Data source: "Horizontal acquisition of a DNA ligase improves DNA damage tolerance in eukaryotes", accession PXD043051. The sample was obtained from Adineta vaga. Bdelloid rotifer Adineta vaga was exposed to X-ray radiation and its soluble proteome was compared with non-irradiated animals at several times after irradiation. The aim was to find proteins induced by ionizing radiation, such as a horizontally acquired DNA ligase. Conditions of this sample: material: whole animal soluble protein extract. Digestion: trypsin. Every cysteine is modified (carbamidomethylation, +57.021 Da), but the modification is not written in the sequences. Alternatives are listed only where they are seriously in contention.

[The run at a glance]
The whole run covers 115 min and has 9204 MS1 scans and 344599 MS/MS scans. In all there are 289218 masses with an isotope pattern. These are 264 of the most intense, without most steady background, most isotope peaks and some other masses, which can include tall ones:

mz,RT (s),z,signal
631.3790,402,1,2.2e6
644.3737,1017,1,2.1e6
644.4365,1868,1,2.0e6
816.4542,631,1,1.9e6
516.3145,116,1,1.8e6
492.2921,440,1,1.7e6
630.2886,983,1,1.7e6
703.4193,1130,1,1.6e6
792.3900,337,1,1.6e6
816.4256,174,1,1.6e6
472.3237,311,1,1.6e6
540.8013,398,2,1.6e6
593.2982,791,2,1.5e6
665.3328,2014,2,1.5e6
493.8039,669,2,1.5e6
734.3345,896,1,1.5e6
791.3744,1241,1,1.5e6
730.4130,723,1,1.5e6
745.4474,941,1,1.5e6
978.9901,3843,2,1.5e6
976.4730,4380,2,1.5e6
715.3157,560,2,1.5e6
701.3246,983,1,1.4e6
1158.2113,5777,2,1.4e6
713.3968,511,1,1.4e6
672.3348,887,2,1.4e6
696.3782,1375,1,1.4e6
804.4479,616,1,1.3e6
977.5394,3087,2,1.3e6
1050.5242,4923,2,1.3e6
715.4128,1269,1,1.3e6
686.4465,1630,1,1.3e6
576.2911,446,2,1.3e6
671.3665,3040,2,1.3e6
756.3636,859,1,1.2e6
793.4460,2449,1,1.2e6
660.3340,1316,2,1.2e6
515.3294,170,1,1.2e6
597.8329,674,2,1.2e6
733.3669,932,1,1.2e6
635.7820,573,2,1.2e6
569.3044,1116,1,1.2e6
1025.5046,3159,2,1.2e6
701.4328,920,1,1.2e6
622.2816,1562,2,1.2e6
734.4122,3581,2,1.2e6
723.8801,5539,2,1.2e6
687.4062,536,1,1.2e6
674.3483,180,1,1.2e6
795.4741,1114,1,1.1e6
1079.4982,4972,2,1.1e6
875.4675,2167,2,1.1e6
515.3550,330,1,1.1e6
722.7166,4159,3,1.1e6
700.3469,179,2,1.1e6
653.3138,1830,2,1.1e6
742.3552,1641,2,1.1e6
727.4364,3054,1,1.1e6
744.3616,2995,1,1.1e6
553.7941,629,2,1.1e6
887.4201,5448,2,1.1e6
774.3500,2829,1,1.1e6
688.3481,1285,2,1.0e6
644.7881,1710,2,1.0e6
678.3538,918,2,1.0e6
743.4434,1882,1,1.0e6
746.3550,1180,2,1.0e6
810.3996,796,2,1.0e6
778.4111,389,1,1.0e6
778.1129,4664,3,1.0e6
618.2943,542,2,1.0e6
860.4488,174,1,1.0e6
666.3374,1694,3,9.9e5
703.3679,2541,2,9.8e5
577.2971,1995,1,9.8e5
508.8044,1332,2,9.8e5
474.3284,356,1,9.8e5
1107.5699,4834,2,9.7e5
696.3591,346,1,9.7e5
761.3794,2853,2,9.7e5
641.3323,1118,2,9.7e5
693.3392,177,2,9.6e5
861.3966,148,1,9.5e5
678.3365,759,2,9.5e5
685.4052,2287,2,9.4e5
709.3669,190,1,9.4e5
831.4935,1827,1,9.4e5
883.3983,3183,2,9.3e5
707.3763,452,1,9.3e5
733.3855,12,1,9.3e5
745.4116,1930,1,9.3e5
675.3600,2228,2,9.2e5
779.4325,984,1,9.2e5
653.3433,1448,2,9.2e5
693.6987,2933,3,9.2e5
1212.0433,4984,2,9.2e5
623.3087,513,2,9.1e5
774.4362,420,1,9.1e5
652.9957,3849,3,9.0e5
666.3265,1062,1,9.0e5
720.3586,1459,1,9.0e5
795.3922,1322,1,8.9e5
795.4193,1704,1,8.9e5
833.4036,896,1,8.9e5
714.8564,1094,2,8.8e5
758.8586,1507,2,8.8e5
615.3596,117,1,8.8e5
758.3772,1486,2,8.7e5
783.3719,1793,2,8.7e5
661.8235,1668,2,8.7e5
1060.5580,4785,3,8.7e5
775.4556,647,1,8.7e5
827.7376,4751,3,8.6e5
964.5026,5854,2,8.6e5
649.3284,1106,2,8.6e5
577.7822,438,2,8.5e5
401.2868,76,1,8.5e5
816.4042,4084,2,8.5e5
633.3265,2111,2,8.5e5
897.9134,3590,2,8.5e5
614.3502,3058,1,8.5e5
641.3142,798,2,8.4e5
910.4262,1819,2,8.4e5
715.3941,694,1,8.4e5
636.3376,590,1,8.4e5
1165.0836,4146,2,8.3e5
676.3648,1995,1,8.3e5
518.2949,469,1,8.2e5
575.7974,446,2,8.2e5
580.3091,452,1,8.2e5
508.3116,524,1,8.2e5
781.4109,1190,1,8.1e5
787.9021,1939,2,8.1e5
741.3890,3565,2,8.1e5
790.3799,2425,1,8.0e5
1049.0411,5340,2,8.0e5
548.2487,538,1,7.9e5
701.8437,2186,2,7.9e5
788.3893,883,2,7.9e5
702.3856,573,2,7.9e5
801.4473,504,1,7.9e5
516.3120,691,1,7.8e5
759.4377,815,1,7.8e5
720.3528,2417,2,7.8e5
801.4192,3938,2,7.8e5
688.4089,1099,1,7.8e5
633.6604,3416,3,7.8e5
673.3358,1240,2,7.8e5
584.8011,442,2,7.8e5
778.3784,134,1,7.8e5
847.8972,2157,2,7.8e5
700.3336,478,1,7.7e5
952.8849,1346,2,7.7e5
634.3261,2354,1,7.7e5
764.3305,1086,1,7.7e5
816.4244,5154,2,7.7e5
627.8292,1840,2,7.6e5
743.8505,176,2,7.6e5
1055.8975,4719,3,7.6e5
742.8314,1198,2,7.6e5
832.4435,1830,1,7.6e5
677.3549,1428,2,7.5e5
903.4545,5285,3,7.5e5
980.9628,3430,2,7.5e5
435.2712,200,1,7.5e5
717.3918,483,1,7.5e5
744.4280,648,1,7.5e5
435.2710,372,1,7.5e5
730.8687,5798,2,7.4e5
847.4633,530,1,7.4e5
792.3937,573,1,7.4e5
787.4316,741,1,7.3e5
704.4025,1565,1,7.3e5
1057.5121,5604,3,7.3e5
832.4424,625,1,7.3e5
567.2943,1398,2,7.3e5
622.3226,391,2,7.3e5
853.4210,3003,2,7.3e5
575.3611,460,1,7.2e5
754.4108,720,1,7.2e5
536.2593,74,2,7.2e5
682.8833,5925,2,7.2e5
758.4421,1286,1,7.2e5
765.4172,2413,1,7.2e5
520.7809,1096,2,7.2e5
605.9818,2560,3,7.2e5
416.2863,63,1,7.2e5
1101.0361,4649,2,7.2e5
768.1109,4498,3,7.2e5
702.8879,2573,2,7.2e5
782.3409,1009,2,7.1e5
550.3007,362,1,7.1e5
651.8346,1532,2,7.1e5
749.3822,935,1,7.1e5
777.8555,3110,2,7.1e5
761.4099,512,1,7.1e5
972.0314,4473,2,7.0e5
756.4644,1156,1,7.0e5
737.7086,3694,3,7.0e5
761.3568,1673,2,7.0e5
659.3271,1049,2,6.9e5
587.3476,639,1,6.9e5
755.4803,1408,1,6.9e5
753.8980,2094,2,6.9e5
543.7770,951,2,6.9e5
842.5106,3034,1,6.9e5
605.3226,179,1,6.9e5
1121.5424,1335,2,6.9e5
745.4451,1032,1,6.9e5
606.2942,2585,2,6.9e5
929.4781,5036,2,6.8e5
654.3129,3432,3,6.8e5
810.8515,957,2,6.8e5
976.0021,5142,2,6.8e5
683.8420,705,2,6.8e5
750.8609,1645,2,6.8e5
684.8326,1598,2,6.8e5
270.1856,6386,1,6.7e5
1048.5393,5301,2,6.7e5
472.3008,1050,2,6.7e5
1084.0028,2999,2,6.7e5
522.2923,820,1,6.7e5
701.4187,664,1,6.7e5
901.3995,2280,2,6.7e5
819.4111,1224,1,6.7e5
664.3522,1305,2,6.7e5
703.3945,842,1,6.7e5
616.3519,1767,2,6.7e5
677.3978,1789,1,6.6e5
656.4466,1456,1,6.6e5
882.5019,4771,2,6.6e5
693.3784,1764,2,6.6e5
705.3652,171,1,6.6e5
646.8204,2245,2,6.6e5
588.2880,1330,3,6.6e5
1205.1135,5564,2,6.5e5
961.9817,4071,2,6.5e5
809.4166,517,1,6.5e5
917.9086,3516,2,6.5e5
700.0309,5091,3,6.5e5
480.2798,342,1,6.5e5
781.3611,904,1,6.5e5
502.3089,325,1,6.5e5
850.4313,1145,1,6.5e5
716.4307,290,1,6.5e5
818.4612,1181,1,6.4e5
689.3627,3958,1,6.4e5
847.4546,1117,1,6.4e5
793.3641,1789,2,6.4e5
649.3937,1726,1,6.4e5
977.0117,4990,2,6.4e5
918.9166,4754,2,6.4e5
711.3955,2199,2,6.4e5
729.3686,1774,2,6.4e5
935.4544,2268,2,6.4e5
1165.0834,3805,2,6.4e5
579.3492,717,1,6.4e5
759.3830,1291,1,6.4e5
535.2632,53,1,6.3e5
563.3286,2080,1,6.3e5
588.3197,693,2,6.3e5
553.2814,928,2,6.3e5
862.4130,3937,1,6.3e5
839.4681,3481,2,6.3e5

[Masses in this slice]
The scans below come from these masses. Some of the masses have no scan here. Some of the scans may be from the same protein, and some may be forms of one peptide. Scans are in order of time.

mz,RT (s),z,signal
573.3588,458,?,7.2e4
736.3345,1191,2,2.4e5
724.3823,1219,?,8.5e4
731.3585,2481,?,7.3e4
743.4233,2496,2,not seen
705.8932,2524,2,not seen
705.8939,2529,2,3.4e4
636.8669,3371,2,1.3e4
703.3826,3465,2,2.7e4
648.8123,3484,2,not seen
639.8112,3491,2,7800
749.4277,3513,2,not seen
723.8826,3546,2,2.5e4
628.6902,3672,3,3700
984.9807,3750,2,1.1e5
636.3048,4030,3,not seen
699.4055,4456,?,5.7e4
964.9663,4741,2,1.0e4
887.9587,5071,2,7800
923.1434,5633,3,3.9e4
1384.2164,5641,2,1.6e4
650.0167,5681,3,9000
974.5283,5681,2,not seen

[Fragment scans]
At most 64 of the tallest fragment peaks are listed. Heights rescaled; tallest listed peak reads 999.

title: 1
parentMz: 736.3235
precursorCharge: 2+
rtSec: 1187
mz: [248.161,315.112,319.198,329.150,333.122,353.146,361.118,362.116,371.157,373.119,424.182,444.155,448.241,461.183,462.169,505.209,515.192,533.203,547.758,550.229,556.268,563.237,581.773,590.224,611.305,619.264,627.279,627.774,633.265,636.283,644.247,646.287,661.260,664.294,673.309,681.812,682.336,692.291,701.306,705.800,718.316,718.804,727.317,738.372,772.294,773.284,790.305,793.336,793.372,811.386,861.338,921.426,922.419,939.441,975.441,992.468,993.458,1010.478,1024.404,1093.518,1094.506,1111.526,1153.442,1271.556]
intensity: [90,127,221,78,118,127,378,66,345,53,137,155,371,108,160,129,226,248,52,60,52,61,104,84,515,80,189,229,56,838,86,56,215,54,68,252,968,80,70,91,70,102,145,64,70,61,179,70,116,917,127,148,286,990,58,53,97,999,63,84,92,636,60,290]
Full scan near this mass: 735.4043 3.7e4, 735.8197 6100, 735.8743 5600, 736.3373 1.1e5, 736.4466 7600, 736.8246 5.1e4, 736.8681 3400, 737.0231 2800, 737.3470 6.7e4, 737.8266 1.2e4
Candidate: AECTAQEAYEATK 99%
Source protein: Malic enzyme (EDS130_LOCUS25942, A0A814WYR4, Adineta ricciae)
Assignments:
ion	m/z
y9	1010.478
y8	939.441
y6	682.336
y7	811.386
y11²⁺	636.283
y10	1111.526
y5	611.305
b3	361.118
y4	448.241
y11	1271.556
y8-NH3	922.419
b5	533.203
y11-NH3²⁺	627.774
b5-H2O	515.192
y3	319.198
b6	661.260
y11-H2O²⁺	627.279
b7	790.305
b4	462.169
b4-H2O	444.155
y8-H2O	921.426
p-H2O²⁺	727.317
a5	505.209
b8	861.338
a3	333.122
y7-H2O	793.372
CTAQ internal	461.183
y9-NH3	993.458
y10-NH3	1094.506
y2	248.161
y10-H2O	1093.518
y12-NH3²⁺	692.291
b7-H2O	772.294
b9	1024.404
b7-NH3	773.284
b10	1153.442
a6	633.265
y9-H2O	992.468
y10-NH3²⁺	547.758
y10²⁺	556.268

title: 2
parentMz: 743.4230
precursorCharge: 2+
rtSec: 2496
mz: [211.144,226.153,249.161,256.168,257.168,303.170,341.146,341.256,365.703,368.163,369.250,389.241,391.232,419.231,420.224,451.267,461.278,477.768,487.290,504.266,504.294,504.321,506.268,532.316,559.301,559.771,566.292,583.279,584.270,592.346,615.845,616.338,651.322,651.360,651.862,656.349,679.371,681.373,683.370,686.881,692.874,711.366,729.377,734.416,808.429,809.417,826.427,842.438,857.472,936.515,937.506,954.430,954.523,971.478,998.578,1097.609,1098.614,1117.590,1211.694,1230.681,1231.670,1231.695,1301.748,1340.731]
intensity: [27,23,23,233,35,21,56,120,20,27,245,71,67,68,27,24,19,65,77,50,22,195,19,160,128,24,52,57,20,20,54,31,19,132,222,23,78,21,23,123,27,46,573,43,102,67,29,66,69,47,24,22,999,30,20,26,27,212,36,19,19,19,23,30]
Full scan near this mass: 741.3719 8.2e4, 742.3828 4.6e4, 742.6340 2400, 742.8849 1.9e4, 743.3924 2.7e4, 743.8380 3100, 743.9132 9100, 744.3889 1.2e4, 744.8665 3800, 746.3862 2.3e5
Candidate: no reliable match

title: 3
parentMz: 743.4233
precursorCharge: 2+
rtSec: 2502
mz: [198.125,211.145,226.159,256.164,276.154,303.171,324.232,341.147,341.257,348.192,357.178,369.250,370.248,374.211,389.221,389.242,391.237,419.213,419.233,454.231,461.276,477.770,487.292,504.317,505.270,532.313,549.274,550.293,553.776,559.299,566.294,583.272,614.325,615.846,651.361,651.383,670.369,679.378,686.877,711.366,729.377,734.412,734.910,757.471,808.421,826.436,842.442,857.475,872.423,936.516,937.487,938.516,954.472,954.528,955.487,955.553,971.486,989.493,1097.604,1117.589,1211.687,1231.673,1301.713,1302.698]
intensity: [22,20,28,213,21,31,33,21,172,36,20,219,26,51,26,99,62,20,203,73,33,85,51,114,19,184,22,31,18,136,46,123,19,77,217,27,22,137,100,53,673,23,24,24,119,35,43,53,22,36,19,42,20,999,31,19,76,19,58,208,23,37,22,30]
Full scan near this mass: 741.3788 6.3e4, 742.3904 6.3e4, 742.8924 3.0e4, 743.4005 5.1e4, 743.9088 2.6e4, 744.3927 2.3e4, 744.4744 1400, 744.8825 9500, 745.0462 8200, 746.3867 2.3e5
Candidate: no reliable match

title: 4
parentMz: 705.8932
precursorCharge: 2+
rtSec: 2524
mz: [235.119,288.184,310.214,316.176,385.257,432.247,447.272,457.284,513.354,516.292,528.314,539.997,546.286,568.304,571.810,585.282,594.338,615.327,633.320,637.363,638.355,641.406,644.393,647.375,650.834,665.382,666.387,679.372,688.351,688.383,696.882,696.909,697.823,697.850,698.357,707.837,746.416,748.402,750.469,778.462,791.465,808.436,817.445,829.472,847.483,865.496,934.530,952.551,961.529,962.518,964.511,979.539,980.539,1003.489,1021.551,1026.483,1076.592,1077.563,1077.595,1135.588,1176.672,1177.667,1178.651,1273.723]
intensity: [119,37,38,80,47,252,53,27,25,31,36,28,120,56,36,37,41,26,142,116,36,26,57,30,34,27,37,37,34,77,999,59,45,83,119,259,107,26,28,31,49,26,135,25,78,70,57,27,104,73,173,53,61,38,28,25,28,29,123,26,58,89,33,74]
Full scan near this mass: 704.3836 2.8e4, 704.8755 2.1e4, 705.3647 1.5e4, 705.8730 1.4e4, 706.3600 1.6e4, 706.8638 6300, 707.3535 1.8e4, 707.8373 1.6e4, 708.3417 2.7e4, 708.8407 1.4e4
Candidate: HPVIFALSNPTSK 99%
Source protein: Malic enzyme (EDS130_LOCUS25942, A0A814WYR4, Adineta ricciae)
Assignments:
ion	m/z
p-H2O²⁺	696.882
y4	432.247
y9	964.511
y6	633.320
y8	817.445
y10	1077.595
y5	546.286
b2	235.119
y12²⁺	637.363
y7	746.416
b9-H2O	961.529
b3-H2O	316.176
b8-H2O	847.483
y12	1273.723
b9-NH3	962.518
b8	865.496
b9 iso1	980.539
y11	1176.672
b4	447.272
b9	979.539
b5	594.338
PVI internal	310.214
b7	778.462
b6-H2O	647.375
a7	750.469
b10	1076.592
PVIF internal	457.284
b6	665.382
PVIFAL internal	641.406

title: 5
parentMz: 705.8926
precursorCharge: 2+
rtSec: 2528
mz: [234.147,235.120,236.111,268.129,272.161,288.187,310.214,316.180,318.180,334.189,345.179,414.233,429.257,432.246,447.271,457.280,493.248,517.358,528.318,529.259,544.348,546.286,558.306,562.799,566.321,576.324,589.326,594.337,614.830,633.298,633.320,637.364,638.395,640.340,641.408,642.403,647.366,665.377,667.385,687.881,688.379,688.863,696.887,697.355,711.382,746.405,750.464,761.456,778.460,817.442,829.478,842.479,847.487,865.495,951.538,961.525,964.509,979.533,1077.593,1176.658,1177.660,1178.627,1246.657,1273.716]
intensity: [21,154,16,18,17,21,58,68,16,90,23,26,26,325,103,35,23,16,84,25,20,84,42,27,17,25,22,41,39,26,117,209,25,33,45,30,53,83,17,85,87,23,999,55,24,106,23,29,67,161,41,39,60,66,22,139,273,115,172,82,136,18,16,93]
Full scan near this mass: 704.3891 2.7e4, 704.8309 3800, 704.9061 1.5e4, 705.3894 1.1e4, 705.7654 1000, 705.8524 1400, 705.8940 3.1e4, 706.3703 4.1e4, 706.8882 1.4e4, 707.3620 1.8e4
Same precursor as scan 4 and at about the same time. Recurring here: scan 4's y6, y7, y8, y9, y10, y11, y12 and y12²⁺.
Candidate: HPVIFALSNPTSK 99%
Source protein: Malic enzyme (EDS130_LOCUS25942, A0A814WYR4, Adineta ricciae)
Assignments:
ion	m/z
p-H2O²⁺	696.887
y4	432.246
y9	964.509
y12²⁺	637.364
y10	1077.593
y8	817.442
b2	235.120
b9-H2O	961.525
y6	633.320
b9	979.533
y7	746.405
b4	447.271
y12	1273.716
b3	334.189
PVIFA internal	528.318
y5	546.286
b6	665.377
y11	1176.658
b3-H2O	316.180
b7	778.460
b8	865.495
b8-H2O	847.487
PVI internal	310.214
b6-H2O	647.366
b5	594.337
PVIF internal	457.280
b4-H2O	429.257
y4-H2O	414.233
y5-NH3	529.259
b5-H2O	576.324
a7	750.464
b11²⁺	589.326
a9	951.538
y2	234.147
ALS internal	272.161
b12-H2O	1246.657

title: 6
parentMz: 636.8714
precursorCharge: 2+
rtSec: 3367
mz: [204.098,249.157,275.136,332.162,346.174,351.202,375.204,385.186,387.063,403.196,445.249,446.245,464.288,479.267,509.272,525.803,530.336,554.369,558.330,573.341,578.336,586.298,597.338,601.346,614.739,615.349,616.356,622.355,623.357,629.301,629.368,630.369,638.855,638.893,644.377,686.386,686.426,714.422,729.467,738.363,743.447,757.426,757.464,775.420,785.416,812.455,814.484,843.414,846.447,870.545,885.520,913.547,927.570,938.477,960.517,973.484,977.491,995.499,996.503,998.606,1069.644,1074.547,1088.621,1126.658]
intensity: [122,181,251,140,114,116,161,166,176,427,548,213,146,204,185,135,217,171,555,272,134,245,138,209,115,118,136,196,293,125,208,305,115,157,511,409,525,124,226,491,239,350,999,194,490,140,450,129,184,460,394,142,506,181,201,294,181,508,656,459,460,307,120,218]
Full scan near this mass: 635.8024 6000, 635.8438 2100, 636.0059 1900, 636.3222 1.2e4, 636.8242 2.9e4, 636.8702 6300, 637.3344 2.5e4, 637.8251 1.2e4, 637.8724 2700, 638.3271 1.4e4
Candidate: ALKPSFLIGAAGQ 99%
Source protein: Malic enzyme (EDS130_LOCUS25942, A0A814WYR4, Adineta ricciae)
Assignments:
ion	m/z
b7	757.464
PSFLI internal	558.330
PSFL internal	445.249
b6	644.377
b9	927.570
b8	870.545
b11	1069.644
b10	998.606
y5	403.196
y3	275.136
a7	729.467
b12	1126.658
y12²⁺	601.346
y7	629.368
y10	960.517
y9-NH3	846.447
b9²⁺	464.288
PSF internal	332.162
y2	204.098
y11	1088.621
PSFLIG internal	615.349
y4	346.174

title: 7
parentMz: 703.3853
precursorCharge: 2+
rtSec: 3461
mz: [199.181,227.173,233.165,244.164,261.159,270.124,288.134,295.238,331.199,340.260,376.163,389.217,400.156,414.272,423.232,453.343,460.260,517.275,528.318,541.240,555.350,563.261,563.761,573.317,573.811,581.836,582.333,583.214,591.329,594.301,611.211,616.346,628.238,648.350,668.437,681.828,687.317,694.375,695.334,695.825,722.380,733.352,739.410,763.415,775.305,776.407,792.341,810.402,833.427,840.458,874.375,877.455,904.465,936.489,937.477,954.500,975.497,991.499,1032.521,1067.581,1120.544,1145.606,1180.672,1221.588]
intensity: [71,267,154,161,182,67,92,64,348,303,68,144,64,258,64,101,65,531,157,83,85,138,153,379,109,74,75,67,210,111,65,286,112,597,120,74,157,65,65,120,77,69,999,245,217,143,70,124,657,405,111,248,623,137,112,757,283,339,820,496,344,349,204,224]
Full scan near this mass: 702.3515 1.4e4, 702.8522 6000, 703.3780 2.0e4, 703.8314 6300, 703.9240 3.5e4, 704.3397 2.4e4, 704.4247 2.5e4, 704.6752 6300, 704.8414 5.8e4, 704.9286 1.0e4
Candidate: FLIGAAGQGPAFTR 99%
Source protein: Malic enzyme (EDS130_LOCUS25942, A0A814WYR4, Adineta ricciae)
Assignments:
ion	m/z
y11	1032.521
y8	833.427
y9	904.465
y6	648.350
y12	1145.606
y10	975.497
y5	591.329
b2	261.159
a2	233.165
y7	776.407
p-H2O²⁺	694.375
y3	423.232

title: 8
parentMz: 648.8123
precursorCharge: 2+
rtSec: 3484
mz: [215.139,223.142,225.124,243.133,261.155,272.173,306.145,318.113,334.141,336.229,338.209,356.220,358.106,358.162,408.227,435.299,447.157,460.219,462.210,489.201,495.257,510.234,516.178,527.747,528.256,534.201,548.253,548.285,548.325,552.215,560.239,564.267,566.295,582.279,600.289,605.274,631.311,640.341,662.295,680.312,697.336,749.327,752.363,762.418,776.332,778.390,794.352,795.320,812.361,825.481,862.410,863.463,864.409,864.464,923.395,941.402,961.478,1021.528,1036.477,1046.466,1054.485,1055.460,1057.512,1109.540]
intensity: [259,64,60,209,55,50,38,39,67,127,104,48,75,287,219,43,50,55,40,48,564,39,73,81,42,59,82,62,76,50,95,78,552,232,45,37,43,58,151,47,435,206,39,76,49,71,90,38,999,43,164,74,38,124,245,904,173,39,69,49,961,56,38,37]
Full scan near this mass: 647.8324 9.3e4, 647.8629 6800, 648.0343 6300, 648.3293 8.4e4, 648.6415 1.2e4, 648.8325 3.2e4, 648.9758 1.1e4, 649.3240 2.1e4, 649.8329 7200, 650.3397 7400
Candidate: EILEDMASFNK 99%
Source protein: Malic enzyme (EDS130_LOCUS25942, A0A814WYR4, Adineta ricciae)
Assignments:
ion	m/z
y7	812.361
y9	1054.485
y8	941.402
y4	495.257
y5	566.295
y6	697.336
LED internal	358.162
a2	215.139
y8-H2O	923.395
b5-H2O	582.279
y3	408.227
b2	243.133
b3-H2O	338.209
y7-H2O	794.352
y9²⁺	527.747
b9	1036.477
y5-H2O	548.285
b2-H2O	225.124
y2	261.155
EDMA internal	447.157
b3	356.220
LEDM internal	489.201
y6-NH3	680.312
b5	600.289
DMA internal	318.113
ASF internal	306.145

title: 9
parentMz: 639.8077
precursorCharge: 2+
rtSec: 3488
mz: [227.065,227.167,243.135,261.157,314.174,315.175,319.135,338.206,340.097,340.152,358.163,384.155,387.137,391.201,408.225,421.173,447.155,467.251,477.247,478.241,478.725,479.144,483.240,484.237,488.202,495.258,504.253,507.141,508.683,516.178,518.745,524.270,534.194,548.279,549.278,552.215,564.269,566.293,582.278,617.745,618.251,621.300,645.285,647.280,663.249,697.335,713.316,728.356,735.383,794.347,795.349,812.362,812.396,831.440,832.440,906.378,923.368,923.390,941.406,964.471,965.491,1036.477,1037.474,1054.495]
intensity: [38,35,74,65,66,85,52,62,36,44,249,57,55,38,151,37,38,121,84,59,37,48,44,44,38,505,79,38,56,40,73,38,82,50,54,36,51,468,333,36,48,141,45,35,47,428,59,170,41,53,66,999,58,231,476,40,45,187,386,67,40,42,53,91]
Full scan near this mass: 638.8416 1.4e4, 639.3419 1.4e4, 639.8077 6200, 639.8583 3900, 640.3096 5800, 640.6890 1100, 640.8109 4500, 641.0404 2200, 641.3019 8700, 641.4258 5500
Compared with scan 8, this peptide measures about 18.01 Da lighter. The peaks in common include scan 8's y2, y3, y4, y5, y6, y7, y8 and y9. Moved by the same mass: scan 8's b3 to 338.206, b5 to 582.278.
Candidate: (pyro)-EILEDMASFNK 75%
Source protein: Malic enzyme (EDS130_LOCUS25942, A0A814WYR4, Adineta ricciae), if the peptide is right
Assignments:
ion	m/z
y7	812.362
y4	495.258
y5	566.293
y6	697.335
y8	941.406
b5	582.278
LED internal	358.163
y8-H2O	923.390
y3	408.225
b4	467.251
y9	1054.495
y4-H2O	477.247
LE internal	243.135
y9-H2O²⁺	518.745
y2	261.157
b3	338.206
b6	713.316
y9-NH3	1037.474
y7-H2O	794.347
b5-H2O	564.269
y5-H2O	548.279
LED-H2O internal	340.152
y9-H2O	1036.477
EDMA internal	447.155
y3-NH3	391.201

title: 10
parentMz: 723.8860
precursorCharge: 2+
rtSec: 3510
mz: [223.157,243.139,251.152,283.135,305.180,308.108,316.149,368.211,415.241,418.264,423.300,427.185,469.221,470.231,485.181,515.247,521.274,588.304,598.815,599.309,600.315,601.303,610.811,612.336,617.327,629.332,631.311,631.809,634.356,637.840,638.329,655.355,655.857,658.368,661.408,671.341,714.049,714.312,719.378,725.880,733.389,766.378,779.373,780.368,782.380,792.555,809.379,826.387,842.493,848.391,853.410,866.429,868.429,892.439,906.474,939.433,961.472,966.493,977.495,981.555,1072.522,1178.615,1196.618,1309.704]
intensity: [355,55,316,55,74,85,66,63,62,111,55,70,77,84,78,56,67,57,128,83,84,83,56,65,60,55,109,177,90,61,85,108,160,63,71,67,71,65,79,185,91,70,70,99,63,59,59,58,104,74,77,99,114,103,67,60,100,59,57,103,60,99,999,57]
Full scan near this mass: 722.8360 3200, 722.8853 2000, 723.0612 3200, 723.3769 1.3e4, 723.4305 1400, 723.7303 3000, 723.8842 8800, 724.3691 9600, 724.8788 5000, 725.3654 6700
Candidate: HIPEELFYISAK 99%
Source protein: Malic enzyme (EDS130_LOCUS25942, A0A814WYR4, Adineta ricciae)
Assignments:
ion	m/z
y10	1196.618
a2	223.157
b2	251.152
y11²⁺ iso1	655.857
y10²⁺	598.815
y4	418.264
y11²⁺	655.355
y10-H2O	1178.615
b7	866.429
b6	719.378
y3	305.180
y11	1309.704
b8²⁺	515.247

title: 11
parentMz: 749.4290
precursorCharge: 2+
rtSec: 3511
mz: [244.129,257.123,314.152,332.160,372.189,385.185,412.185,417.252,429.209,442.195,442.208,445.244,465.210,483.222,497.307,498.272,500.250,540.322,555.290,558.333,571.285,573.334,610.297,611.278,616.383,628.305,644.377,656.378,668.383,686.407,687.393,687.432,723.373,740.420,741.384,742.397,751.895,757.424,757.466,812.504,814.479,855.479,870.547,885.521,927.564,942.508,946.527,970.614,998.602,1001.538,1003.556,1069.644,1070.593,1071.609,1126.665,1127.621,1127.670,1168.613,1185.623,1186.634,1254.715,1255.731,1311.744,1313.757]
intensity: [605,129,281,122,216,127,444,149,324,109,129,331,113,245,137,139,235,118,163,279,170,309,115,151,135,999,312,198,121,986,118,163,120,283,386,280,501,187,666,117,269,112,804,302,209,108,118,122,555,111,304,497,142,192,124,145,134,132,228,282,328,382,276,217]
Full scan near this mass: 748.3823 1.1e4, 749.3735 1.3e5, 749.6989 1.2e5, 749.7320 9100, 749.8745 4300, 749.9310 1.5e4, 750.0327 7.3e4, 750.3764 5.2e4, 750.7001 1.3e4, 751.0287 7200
Relative to scan 6, the neutral mass is about 225.12 Da heavier. Shared peaks include that scan's b6, b7, b8, b9, b10, b11 and b12. Shifted by that mass: scan 6's y2 to 429.209 (y5 here), y3 to 500.250 (y6 here), y4 to 571.285 (y7 here), y5 to 628.305 (y8 here), y10 to 1185.623 (y13 here).
Candidate: ALKPSFLIGAAGQGPA 99%
Source protein: Malic enzyme (EDS130_LOCUS25942, A0A814WYR4, Adineta ricciae)
Assignments:
ion	m/z
y8	628.305
b8	870.547
b7	757.466
y3	244.129
b10	998.602
b11	1069.644
y5-NH3	412.185
y9	741.384
PSFL internal	445.244
b13	1254.715
y5	429.209
b6	644.377
p-H2O²⁺	740.420
y13 iso1	1186.634
PSF-H2O internal	314.152
PSFLI internal	558.333
b14	1311.744
y6-NH3	483.222
y6	500.250
y13	1185.623
y4	372.189
b9	927.564
b14²⁺	656.378
y7	571.285
y8-NH3	611.278
b5	497.307
a6	616.383
b12 iso1	1127.670
y13-NH3	1168.613
AGQ internal	257.123
b12	1126.665
PSF internal	332.160
a10	970.614
y11	1001.538

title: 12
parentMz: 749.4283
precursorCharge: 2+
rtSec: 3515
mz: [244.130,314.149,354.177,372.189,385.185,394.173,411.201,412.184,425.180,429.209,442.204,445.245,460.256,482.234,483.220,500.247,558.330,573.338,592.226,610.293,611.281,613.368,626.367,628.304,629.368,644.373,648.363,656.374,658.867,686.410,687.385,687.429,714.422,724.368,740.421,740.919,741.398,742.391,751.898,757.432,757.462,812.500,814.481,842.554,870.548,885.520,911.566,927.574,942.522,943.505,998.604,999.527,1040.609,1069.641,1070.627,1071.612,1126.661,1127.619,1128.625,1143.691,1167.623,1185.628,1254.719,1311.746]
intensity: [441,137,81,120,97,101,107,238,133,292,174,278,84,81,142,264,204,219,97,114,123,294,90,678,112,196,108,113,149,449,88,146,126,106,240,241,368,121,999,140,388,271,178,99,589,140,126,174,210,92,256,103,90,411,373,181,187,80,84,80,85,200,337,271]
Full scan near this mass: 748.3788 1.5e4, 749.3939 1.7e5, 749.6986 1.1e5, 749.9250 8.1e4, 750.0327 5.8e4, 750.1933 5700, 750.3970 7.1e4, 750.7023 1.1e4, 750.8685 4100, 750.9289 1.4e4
The same precursor as scan 11 and at about the same time. Shared peaks include that scan's b14²⁺, y3, y4, y5, y6, y8, y9 and y13.
Candidate: ALKPSFLIGAAGQGPA 99%
Source protein: Malic enzyme (EDS130_LOCUS25942, A0A814WYR4, Adineta ricciae)
Assignments:
ion	m/z
y8	628.304
b8	870.548
y3	244.130
b11	1069.641
b7	757.462
y9	741.398
b13	1254.719
y5	429.209
PSFL internal	445.245
b14	1311.746
y6	500.247
b10	998.604
p-NH3²⁺	740.919
p-H2O²⁺	740.421
y5-NH3	412.184
PSFLI internal	558.330
y13	1185.628
b6	644.373
b12	1126.661
b9	927.574
y6-NH3	483.220
AGQG internal	314.149
y8-NH3	611.281
y4	372.189
b14²⁺	656.374
y14-H2O²⁺	648.363
y9-NH3	724.368
a8	842.554
b6-H2O	626.367
y13-H2O	1167.623
KPSF internal	460.256
y4-H2O	354.177

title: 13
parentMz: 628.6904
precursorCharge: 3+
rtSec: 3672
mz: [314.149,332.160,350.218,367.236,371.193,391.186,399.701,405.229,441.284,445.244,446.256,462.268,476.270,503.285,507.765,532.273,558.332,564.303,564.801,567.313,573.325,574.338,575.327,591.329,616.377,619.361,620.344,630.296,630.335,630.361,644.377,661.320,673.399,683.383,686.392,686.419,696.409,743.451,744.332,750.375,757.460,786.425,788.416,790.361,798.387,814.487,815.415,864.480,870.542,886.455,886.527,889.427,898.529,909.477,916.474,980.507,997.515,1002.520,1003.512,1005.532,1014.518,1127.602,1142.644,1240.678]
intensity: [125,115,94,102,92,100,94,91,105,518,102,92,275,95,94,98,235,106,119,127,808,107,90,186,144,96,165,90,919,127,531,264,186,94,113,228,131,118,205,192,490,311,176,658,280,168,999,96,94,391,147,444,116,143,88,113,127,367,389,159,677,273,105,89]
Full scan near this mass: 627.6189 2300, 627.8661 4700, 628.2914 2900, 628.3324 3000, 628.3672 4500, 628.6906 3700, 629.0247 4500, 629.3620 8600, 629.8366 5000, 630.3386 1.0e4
Relative to scan 11, this peptide measures about 386.21 Da heavier. Shared peaks include scan 11's b6, b7 and b8. Shifted by that mass: scan 11's y3 to 630.335 (y6 here), y5 to 815.415 (y8 here), y6 to 886.455 (y9 here), y8 to 1014.518 (y11 here), y9 to 1127.602 (y12 here).
Candidate: ALKPSFLIGAAGQGPAFT(-h2o)R 85%
Source protein: Malic enzyme (EDS130_LOCUS25942, A0A814WYR4, Adineta ricciae)
Assignments:
ion	m/z
y8	815.415
y6	630.335
y5	573.325
y11	1014.518
b6	644.377
PSFL internal	445.244
b7	757.460
y9	886.455
y16²⁺	786.425
y8-NH3	798.387
y4	476.270
y12	1127.602
PSFLI internal	558.332
y17³⁺	567.313
AGQG internal	314.149
y12²⁺ iso1	564.801
PSF internal	332.160
y12²⁺	564.303
b13-NH3²⁺	619.361
y8-NH3²⁺	399.701
y11²⁺	507.765
b8	870.542
y7-NH3²⁺	371.193
y3	405.229
y13	1240.678

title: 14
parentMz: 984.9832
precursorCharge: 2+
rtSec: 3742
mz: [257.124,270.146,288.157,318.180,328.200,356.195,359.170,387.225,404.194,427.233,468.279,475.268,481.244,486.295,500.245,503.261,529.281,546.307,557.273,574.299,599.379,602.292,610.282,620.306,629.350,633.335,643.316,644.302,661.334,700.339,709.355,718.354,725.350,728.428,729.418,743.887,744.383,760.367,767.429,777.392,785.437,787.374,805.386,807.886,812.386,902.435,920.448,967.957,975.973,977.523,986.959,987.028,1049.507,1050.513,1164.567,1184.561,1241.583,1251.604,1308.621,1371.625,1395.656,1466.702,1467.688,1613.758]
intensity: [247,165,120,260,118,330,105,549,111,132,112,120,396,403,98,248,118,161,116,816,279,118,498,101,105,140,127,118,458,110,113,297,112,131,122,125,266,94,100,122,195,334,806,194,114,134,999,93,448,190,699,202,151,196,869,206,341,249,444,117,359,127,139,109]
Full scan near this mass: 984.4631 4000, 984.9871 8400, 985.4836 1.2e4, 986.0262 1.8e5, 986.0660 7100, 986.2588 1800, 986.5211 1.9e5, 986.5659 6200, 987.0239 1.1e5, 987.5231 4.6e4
Candidate: unidentified

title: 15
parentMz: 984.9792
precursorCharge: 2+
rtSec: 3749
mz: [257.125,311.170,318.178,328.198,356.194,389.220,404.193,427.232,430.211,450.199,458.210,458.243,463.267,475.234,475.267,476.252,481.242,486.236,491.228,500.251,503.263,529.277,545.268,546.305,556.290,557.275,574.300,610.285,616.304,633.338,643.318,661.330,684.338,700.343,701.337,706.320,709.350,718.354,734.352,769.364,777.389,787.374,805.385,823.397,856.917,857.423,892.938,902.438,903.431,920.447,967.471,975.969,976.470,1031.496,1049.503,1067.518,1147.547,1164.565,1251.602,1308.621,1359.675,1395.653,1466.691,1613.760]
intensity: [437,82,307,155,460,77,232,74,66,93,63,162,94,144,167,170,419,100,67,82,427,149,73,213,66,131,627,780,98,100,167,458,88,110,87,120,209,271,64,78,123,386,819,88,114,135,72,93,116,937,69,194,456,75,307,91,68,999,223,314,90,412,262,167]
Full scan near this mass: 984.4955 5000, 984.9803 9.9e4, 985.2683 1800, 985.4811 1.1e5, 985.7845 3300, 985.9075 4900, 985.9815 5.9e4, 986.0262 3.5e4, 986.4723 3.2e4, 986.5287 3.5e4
Candidate: unknown

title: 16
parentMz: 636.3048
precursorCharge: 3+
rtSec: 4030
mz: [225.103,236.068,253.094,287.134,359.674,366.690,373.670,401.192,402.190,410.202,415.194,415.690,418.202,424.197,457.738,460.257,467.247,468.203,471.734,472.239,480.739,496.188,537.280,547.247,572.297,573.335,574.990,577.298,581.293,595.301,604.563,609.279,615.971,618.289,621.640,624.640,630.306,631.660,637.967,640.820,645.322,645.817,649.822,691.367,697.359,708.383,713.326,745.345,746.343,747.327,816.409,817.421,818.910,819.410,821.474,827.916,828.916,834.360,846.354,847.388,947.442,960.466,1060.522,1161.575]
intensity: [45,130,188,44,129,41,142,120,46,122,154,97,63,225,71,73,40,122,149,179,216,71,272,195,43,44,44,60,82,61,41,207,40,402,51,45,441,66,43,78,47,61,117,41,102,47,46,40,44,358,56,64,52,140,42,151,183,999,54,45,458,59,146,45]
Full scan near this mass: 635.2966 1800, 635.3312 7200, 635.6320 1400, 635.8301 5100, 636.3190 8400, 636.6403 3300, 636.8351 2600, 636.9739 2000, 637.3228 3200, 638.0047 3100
Candidate: DHGWIHTLLSEAENER 99%
Source protein: Cytochrome b561 domain-containing protein (XAT740_LOCUS49144, A0A816BPM7, Adineta ricciae)
Assignments:
ion	m/z
y7	834.360
y8	947.442
p-H2O³⁺	630.306
y5	618.289
y6	747.327
b9²⁺	537.280
b7²⁺	424.197
b8²⁺	480.739
b5	609.279
y4	547.247
b2	253.094
b7-H2O²⁺	415.194
y14²⁺	827.916
b8-H2O²⁺	471.734
y9	1060.522
b6²⁺	373.670
y14-NH3²⁺	819.410
a4	468.203
y11²⁺	649.822
y12-H2O²⁺	697.359
y10²⁺	581.293
y11-H2O²⁺	640.820
b4	496.188
y3	418.202
b8	960.466
y14-H2O²⁺	818.910
b11²⁺	645.322
a2	225.103
y10	1161.575
b7	847.388
b6	746.343
y2-NH3	287.134
y10-H2O²⁺	572.297
b13²⁺	745.345

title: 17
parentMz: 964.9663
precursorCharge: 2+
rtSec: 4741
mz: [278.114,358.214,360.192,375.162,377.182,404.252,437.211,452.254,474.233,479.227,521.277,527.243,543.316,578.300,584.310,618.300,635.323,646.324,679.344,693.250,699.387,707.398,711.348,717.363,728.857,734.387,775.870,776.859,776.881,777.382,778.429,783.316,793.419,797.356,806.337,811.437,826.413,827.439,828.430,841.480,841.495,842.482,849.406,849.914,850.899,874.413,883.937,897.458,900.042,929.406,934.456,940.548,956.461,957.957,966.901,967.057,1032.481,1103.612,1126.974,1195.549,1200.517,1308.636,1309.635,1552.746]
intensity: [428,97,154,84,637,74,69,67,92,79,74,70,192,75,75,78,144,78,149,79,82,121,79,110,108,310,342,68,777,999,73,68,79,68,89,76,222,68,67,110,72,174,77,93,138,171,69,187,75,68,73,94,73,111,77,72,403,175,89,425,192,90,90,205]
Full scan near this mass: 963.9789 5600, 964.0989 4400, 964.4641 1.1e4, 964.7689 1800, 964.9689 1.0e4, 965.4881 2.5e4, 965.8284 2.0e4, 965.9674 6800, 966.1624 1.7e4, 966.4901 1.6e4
Candidate: YNVPFIYGTYQCYLK 99%
Source protein: Proline dehydrogenase (IZO911_LOCUS22979, A0A814P4G6, Adineta steineri)
Assignments:
ion	m/z
y12²⁺ iso1	777.382
y12²⁺	776.881
b3	377.182
b2	278.114
y9	1195.549
y8	1032.481
b6	734.387
y13²⁺	826.413
y12	1552.746
b7	897.458
y6	874.413
PFIYGT internal	679.344
b6-NH3	717.363
PFI internal	358.214
b4	474.233
y10	1308.636
y10 iso1	1309.635
y7-H2O²⁺	479.227
y5	711.348
PFIYG internal	578.300
PFIY internal	521.277
p-NH3²⁺	956.461
Looks chimeric with: EFMTDSIYVGQLPADIK, 2+, precursor 963.98. Ions: y5 543.316, y8 841.480, y9 940.548, y10 1103.612

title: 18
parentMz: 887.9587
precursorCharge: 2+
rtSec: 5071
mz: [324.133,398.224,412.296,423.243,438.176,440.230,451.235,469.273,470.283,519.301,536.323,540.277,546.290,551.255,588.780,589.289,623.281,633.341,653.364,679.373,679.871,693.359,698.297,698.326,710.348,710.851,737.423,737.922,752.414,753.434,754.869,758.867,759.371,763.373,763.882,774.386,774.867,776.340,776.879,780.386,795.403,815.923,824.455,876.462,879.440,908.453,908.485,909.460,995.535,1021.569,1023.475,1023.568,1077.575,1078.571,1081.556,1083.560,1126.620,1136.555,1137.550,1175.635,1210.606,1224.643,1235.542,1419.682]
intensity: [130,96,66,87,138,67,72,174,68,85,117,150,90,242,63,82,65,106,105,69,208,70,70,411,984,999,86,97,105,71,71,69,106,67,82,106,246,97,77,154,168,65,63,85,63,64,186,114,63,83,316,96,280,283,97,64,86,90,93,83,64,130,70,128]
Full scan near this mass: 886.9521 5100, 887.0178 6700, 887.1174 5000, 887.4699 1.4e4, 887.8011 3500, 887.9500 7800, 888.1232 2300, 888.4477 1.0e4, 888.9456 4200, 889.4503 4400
Candidate: FVGFLEEEAVITYTR isolated at M+1 80%; DAHNIFPGDLYPFLR 5%
Source protein: Cytochrome b561 domain-containing protein (XAT740_LOCUS49144, A0A816BPM7, Adineta ricciae), if the peptide is right
Assignments for the leading candidate:
ion	m/z
y4	540.277
y5	653.364
y9	1081.556
a4	423.243
b4	451.235
b6	693.359
y10	1210.606

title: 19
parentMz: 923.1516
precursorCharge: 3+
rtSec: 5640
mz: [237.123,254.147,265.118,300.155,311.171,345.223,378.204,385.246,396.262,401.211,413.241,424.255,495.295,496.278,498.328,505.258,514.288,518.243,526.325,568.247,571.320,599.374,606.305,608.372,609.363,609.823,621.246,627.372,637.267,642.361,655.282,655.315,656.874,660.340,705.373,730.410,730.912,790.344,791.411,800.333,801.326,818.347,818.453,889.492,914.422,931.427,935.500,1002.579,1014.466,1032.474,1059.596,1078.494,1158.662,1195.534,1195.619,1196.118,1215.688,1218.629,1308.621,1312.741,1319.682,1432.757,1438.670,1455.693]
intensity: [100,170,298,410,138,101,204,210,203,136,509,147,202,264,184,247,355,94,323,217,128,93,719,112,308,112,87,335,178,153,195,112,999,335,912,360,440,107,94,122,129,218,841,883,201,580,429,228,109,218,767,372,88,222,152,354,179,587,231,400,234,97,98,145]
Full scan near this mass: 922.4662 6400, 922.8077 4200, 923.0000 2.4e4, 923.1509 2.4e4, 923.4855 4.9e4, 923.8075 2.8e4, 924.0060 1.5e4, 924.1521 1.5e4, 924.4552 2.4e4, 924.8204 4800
Candidate: TYIPGQGNNSYIFPGVGLAIVTCGIR 99%
Source protein: Malic enzyme (EDS130_LOCUS25942, A0A814WYR4, Adineta ricciae)
Assignments:
ion	m/z
y13²⁺	656.874
y6	705.373
y8	889.492
y7	818.453
y10	1059.596
y5	606.305
y14²⁺ iso1	730.912
y13	1312.741
y14²⁺	730.410
y23²⁺ iso1	1196.118
b6	660.340
b2	265.118
y4	505.258
b12	1308.621
y9	1002.579
b11	1195.534
b10	1032.474
PGQGNN internal	568.247
AIVT internal	385.246
b3	378.204
PGVGLA internal	495.295
y12	1215.688
y23²⁺	1195.619
PGVGL internal	424.255
b13	1455.693
PGVG internal	311.171
y11-NH3²⁺	571.320
b10-H2O	1014.466
y3	345.223
a2	237.123
b13-NH3	1438.670
y11	1158.662

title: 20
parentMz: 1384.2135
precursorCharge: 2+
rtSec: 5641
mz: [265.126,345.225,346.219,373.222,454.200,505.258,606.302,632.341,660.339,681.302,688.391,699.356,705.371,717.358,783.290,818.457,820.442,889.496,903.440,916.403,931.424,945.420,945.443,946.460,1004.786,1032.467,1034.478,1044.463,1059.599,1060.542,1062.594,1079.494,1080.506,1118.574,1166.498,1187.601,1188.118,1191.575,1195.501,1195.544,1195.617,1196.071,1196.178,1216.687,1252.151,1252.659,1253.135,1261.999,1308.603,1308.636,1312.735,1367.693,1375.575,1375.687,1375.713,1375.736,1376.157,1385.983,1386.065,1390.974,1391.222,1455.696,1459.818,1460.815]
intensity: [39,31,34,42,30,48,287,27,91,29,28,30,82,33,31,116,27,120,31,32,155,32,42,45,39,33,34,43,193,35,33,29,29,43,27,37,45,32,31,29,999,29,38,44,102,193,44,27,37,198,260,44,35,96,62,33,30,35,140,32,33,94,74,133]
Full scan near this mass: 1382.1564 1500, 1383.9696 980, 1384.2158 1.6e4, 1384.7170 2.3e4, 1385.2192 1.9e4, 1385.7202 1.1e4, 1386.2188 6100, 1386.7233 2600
Same neutral mass as scan 19, at another charge and at about the same time. Recurring here: scan 19's y4, y5, y6, y7, y8, y10, y13 and y23²⁺.
Candidate: TYIPGQGNNSYIFPGVGLAIVTCGIR 99%
Source protein: Malic enzyme (EDS130_LOCUS25942, A0A814WYR4, Adineta ricciae)
Assignments:
ion	m/z
y23²⁺	1195.617
y5	606.302
y13	1312.735
b12	1308.636
y10	1059.599
y24²⁺ iso1	1252.659
y8	889.496
y7	818.457
y24²⁺	1252.151
b13	1455.696
b6	660.339
y6	705.371
y14	1459.818
p-NH3²⁺	1375.713
y4	505.258
y21²⁺	1118.574
b9	945.443
b10	1032.467
b7	717.358
y3	345.225
b7-H2O	699.356
b11	1195.544
a6	632.341

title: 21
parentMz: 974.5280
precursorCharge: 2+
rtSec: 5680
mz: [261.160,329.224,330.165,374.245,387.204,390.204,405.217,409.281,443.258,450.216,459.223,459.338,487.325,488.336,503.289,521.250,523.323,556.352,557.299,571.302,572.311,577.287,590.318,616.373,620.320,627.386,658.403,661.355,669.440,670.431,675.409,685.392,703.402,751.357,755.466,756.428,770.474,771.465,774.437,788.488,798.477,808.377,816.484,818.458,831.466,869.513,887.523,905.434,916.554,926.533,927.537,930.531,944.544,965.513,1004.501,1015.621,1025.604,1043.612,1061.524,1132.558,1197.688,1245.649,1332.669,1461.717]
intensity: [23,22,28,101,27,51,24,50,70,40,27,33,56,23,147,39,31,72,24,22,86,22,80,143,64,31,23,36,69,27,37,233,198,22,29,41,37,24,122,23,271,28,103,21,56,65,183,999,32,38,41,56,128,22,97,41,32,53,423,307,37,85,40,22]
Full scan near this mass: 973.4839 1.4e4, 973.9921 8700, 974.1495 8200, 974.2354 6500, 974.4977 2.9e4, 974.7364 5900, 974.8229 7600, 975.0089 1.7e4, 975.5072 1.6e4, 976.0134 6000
Candidate: IIFLESIAGVPGMVAGMSR 99%
Source protein: a variant or close relative of Cytochrome b561 domain-containing protein (XAT740_LOCUS49144, A0A816BPM7, Adineta ricciae)
Assignments:
ion	m/z
y9	905.434
y11	1061.524
y12	1132.558
b7-H2O	798.477
b6-H2O	685.392
b6	703.402
b8	887.523
IFLE internal	503.289
b5	616.373
b9	944.544
b7	816.484
b3	374.245
y10	1004.501
y13	1245.649
b8-H2O	869.513
y6	620.320
b4	487.325
b10	1043.612
FLE internal	390.204
a10	1015.621
b9-H2O iso1	927.537
y14	1332.669
y4	450.216
y5	521.250
b9-H2O	926.533
a6	675.409
b12	1197.688
a9	916.554
b10-H2O	1025.604
LES internal	330.165
y8	808.377
IF internal	261.160
a7	788.488
y15	1461.717
y7	751.357
p-H2O²⁺	965.513

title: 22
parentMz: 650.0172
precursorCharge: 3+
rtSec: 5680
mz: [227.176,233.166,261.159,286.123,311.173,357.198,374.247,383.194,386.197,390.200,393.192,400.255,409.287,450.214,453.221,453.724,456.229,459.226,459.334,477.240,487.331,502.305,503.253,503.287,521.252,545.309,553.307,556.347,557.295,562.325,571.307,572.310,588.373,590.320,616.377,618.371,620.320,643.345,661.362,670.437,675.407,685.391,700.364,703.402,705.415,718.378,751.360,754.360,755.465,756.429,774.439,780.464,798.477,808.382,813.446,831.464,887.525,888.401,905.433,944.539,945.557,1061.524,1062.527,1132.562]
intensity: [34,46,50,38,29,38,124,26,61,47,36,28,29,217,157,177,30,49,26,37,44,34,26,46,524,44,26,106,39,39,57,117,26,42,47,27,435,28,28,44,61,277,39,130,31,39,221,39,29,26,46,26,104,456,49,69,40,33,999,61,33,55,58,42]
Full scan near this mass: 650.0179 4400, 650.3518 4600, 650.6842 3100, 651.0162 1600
Same neutral mass as scan 21, at another charge and at about the same time. The peaks in common include that scan's y4, y5, y6, y7, y8, y9, y11 and y12.
Candidate: IIFLESIAGVPGMVAGMSR 99%
Source protein: a variant or close relative of Cytochrome b561 domain-containing protein (XAT740_LOCUS49144, A0A816BPM7, Adineta ricciae)
Assignments:
ion	m/z
y9	905.433
y5	521.252
y8	808.382
y6	620.320
b6-H2O	685.391
y7	751.360
y4	450.214
y9²⁺ iso1	453.724
y9²⁺	453.221
b6	703.402
b3	374.247
b7-H2O	798.477
a6	675.407
b9	944.539
y11 iso1	1062.527
y11	1061.524
IF internal	261.159
b5	616.377
FLE internal	390.200
IF-CO internal	233.166
IFLE internal	503.287
b4	487.331
y12	1132.562
b8	887.525
PGM internal	286.123
y3	393.192
b2	227.176
y9-NH3	888.401
PGMVA internal	456.229
GVPG internal	311.173
a4	459.334
a5	588.373

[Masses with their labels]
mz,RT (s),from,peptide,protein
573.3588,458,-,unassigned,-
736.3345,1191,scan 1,AECTAQEAYEATK,Malic enzyme (A0A814WYR4)
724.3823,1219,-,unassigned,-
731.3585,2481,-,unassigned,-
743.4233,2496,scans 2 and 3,unassigned,-
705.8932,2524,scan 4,HPVIFALSNPTSK,Malic enzyme (A0A814WYR4)
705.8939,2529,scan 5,HPVIFALSNPTSK,Malic enzyme (A0A814WYR4)
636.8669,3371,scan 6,ALKPSFLIGAAGQ,Malic enzyme (A0A814WYR4)
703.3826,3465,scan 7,FLIGAAGQGPAFTR,Malic enzyme (A0A814WYR4)
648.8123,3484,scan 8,EILEDMASFNK,Malic enzyme (A0A814WYR4)
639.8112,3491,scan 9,(pyro)-EILEDMASFNK (uncertain),"Malic enzyme (A0A814WYR4), if the peptide is right"
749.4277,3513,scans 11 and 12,ALKPSFLIGAAGQGPA,Malic enzyme (A0A814WYR4)
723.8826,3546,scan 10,HIPEELFYISAK,Malic enzyme (A0A814WYR4)
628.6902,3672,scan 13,ALKPSFLIGAAGQGPAFT(-h2o)R,Malic enzyme (A0A814WYR4)
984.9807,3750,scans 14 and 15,unassigned,-
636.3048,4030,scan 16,DHGWIHTLLSEAENER,Cytochrome b561 domain-containing protein (A0A816BPM7)
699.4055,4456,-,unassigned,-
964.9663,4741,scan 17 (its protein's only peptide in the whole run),YNVPFIYGTYQCYLK,Proline dehydrogenase (A0A814P4G6) (rests on one peptide)
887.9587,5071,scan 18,FVGFLEEEAVITYTR isolated at M+1 (uncertain),"Cytochrome b561 domain-containing protein (A0A816BPM7), if the peptide is right"
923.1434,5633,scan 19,TYIPGQGNNSYIFPGVGLAIVTCGIR,Malic enzyme (A0A814WYR4)
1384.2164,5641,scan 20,TYIPGQGNNSYIFPGVGLAIVTCGIR,Malic enzyme (A0A814WYR4)
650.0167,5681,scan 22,IIFLESIAGVPGMVAGMSR,a variant or close relative of Cytochrome b561 domain-containing protein (A0A816BPM7)
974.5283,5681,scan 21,IIFLESIAGVPGMVAGMSR,a variant or close relative of Cytochrome b561 domain-containing protein (A0A816BPM7)

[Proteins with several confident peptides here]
- Scans 1, 4, 5, 6, 7, 8, 10, 11, 12, 13, 19 and 20: 9 peptides of Malic enzyme (EDS130_LOCUS25942, A0A814WYR4, Adineta ricciae). These scans cover residues 406-461 and 481-518 of its 598 residues. Scan 9 may belong here too.
- Scans 16, 21 and 22: 2 peptides of Cytochrome b561 domain-containing protein (XAT740_LOCUS49144, A0A816BPM7, Adineta ricciae) or of its close relatives. Scan 18 may belong here too.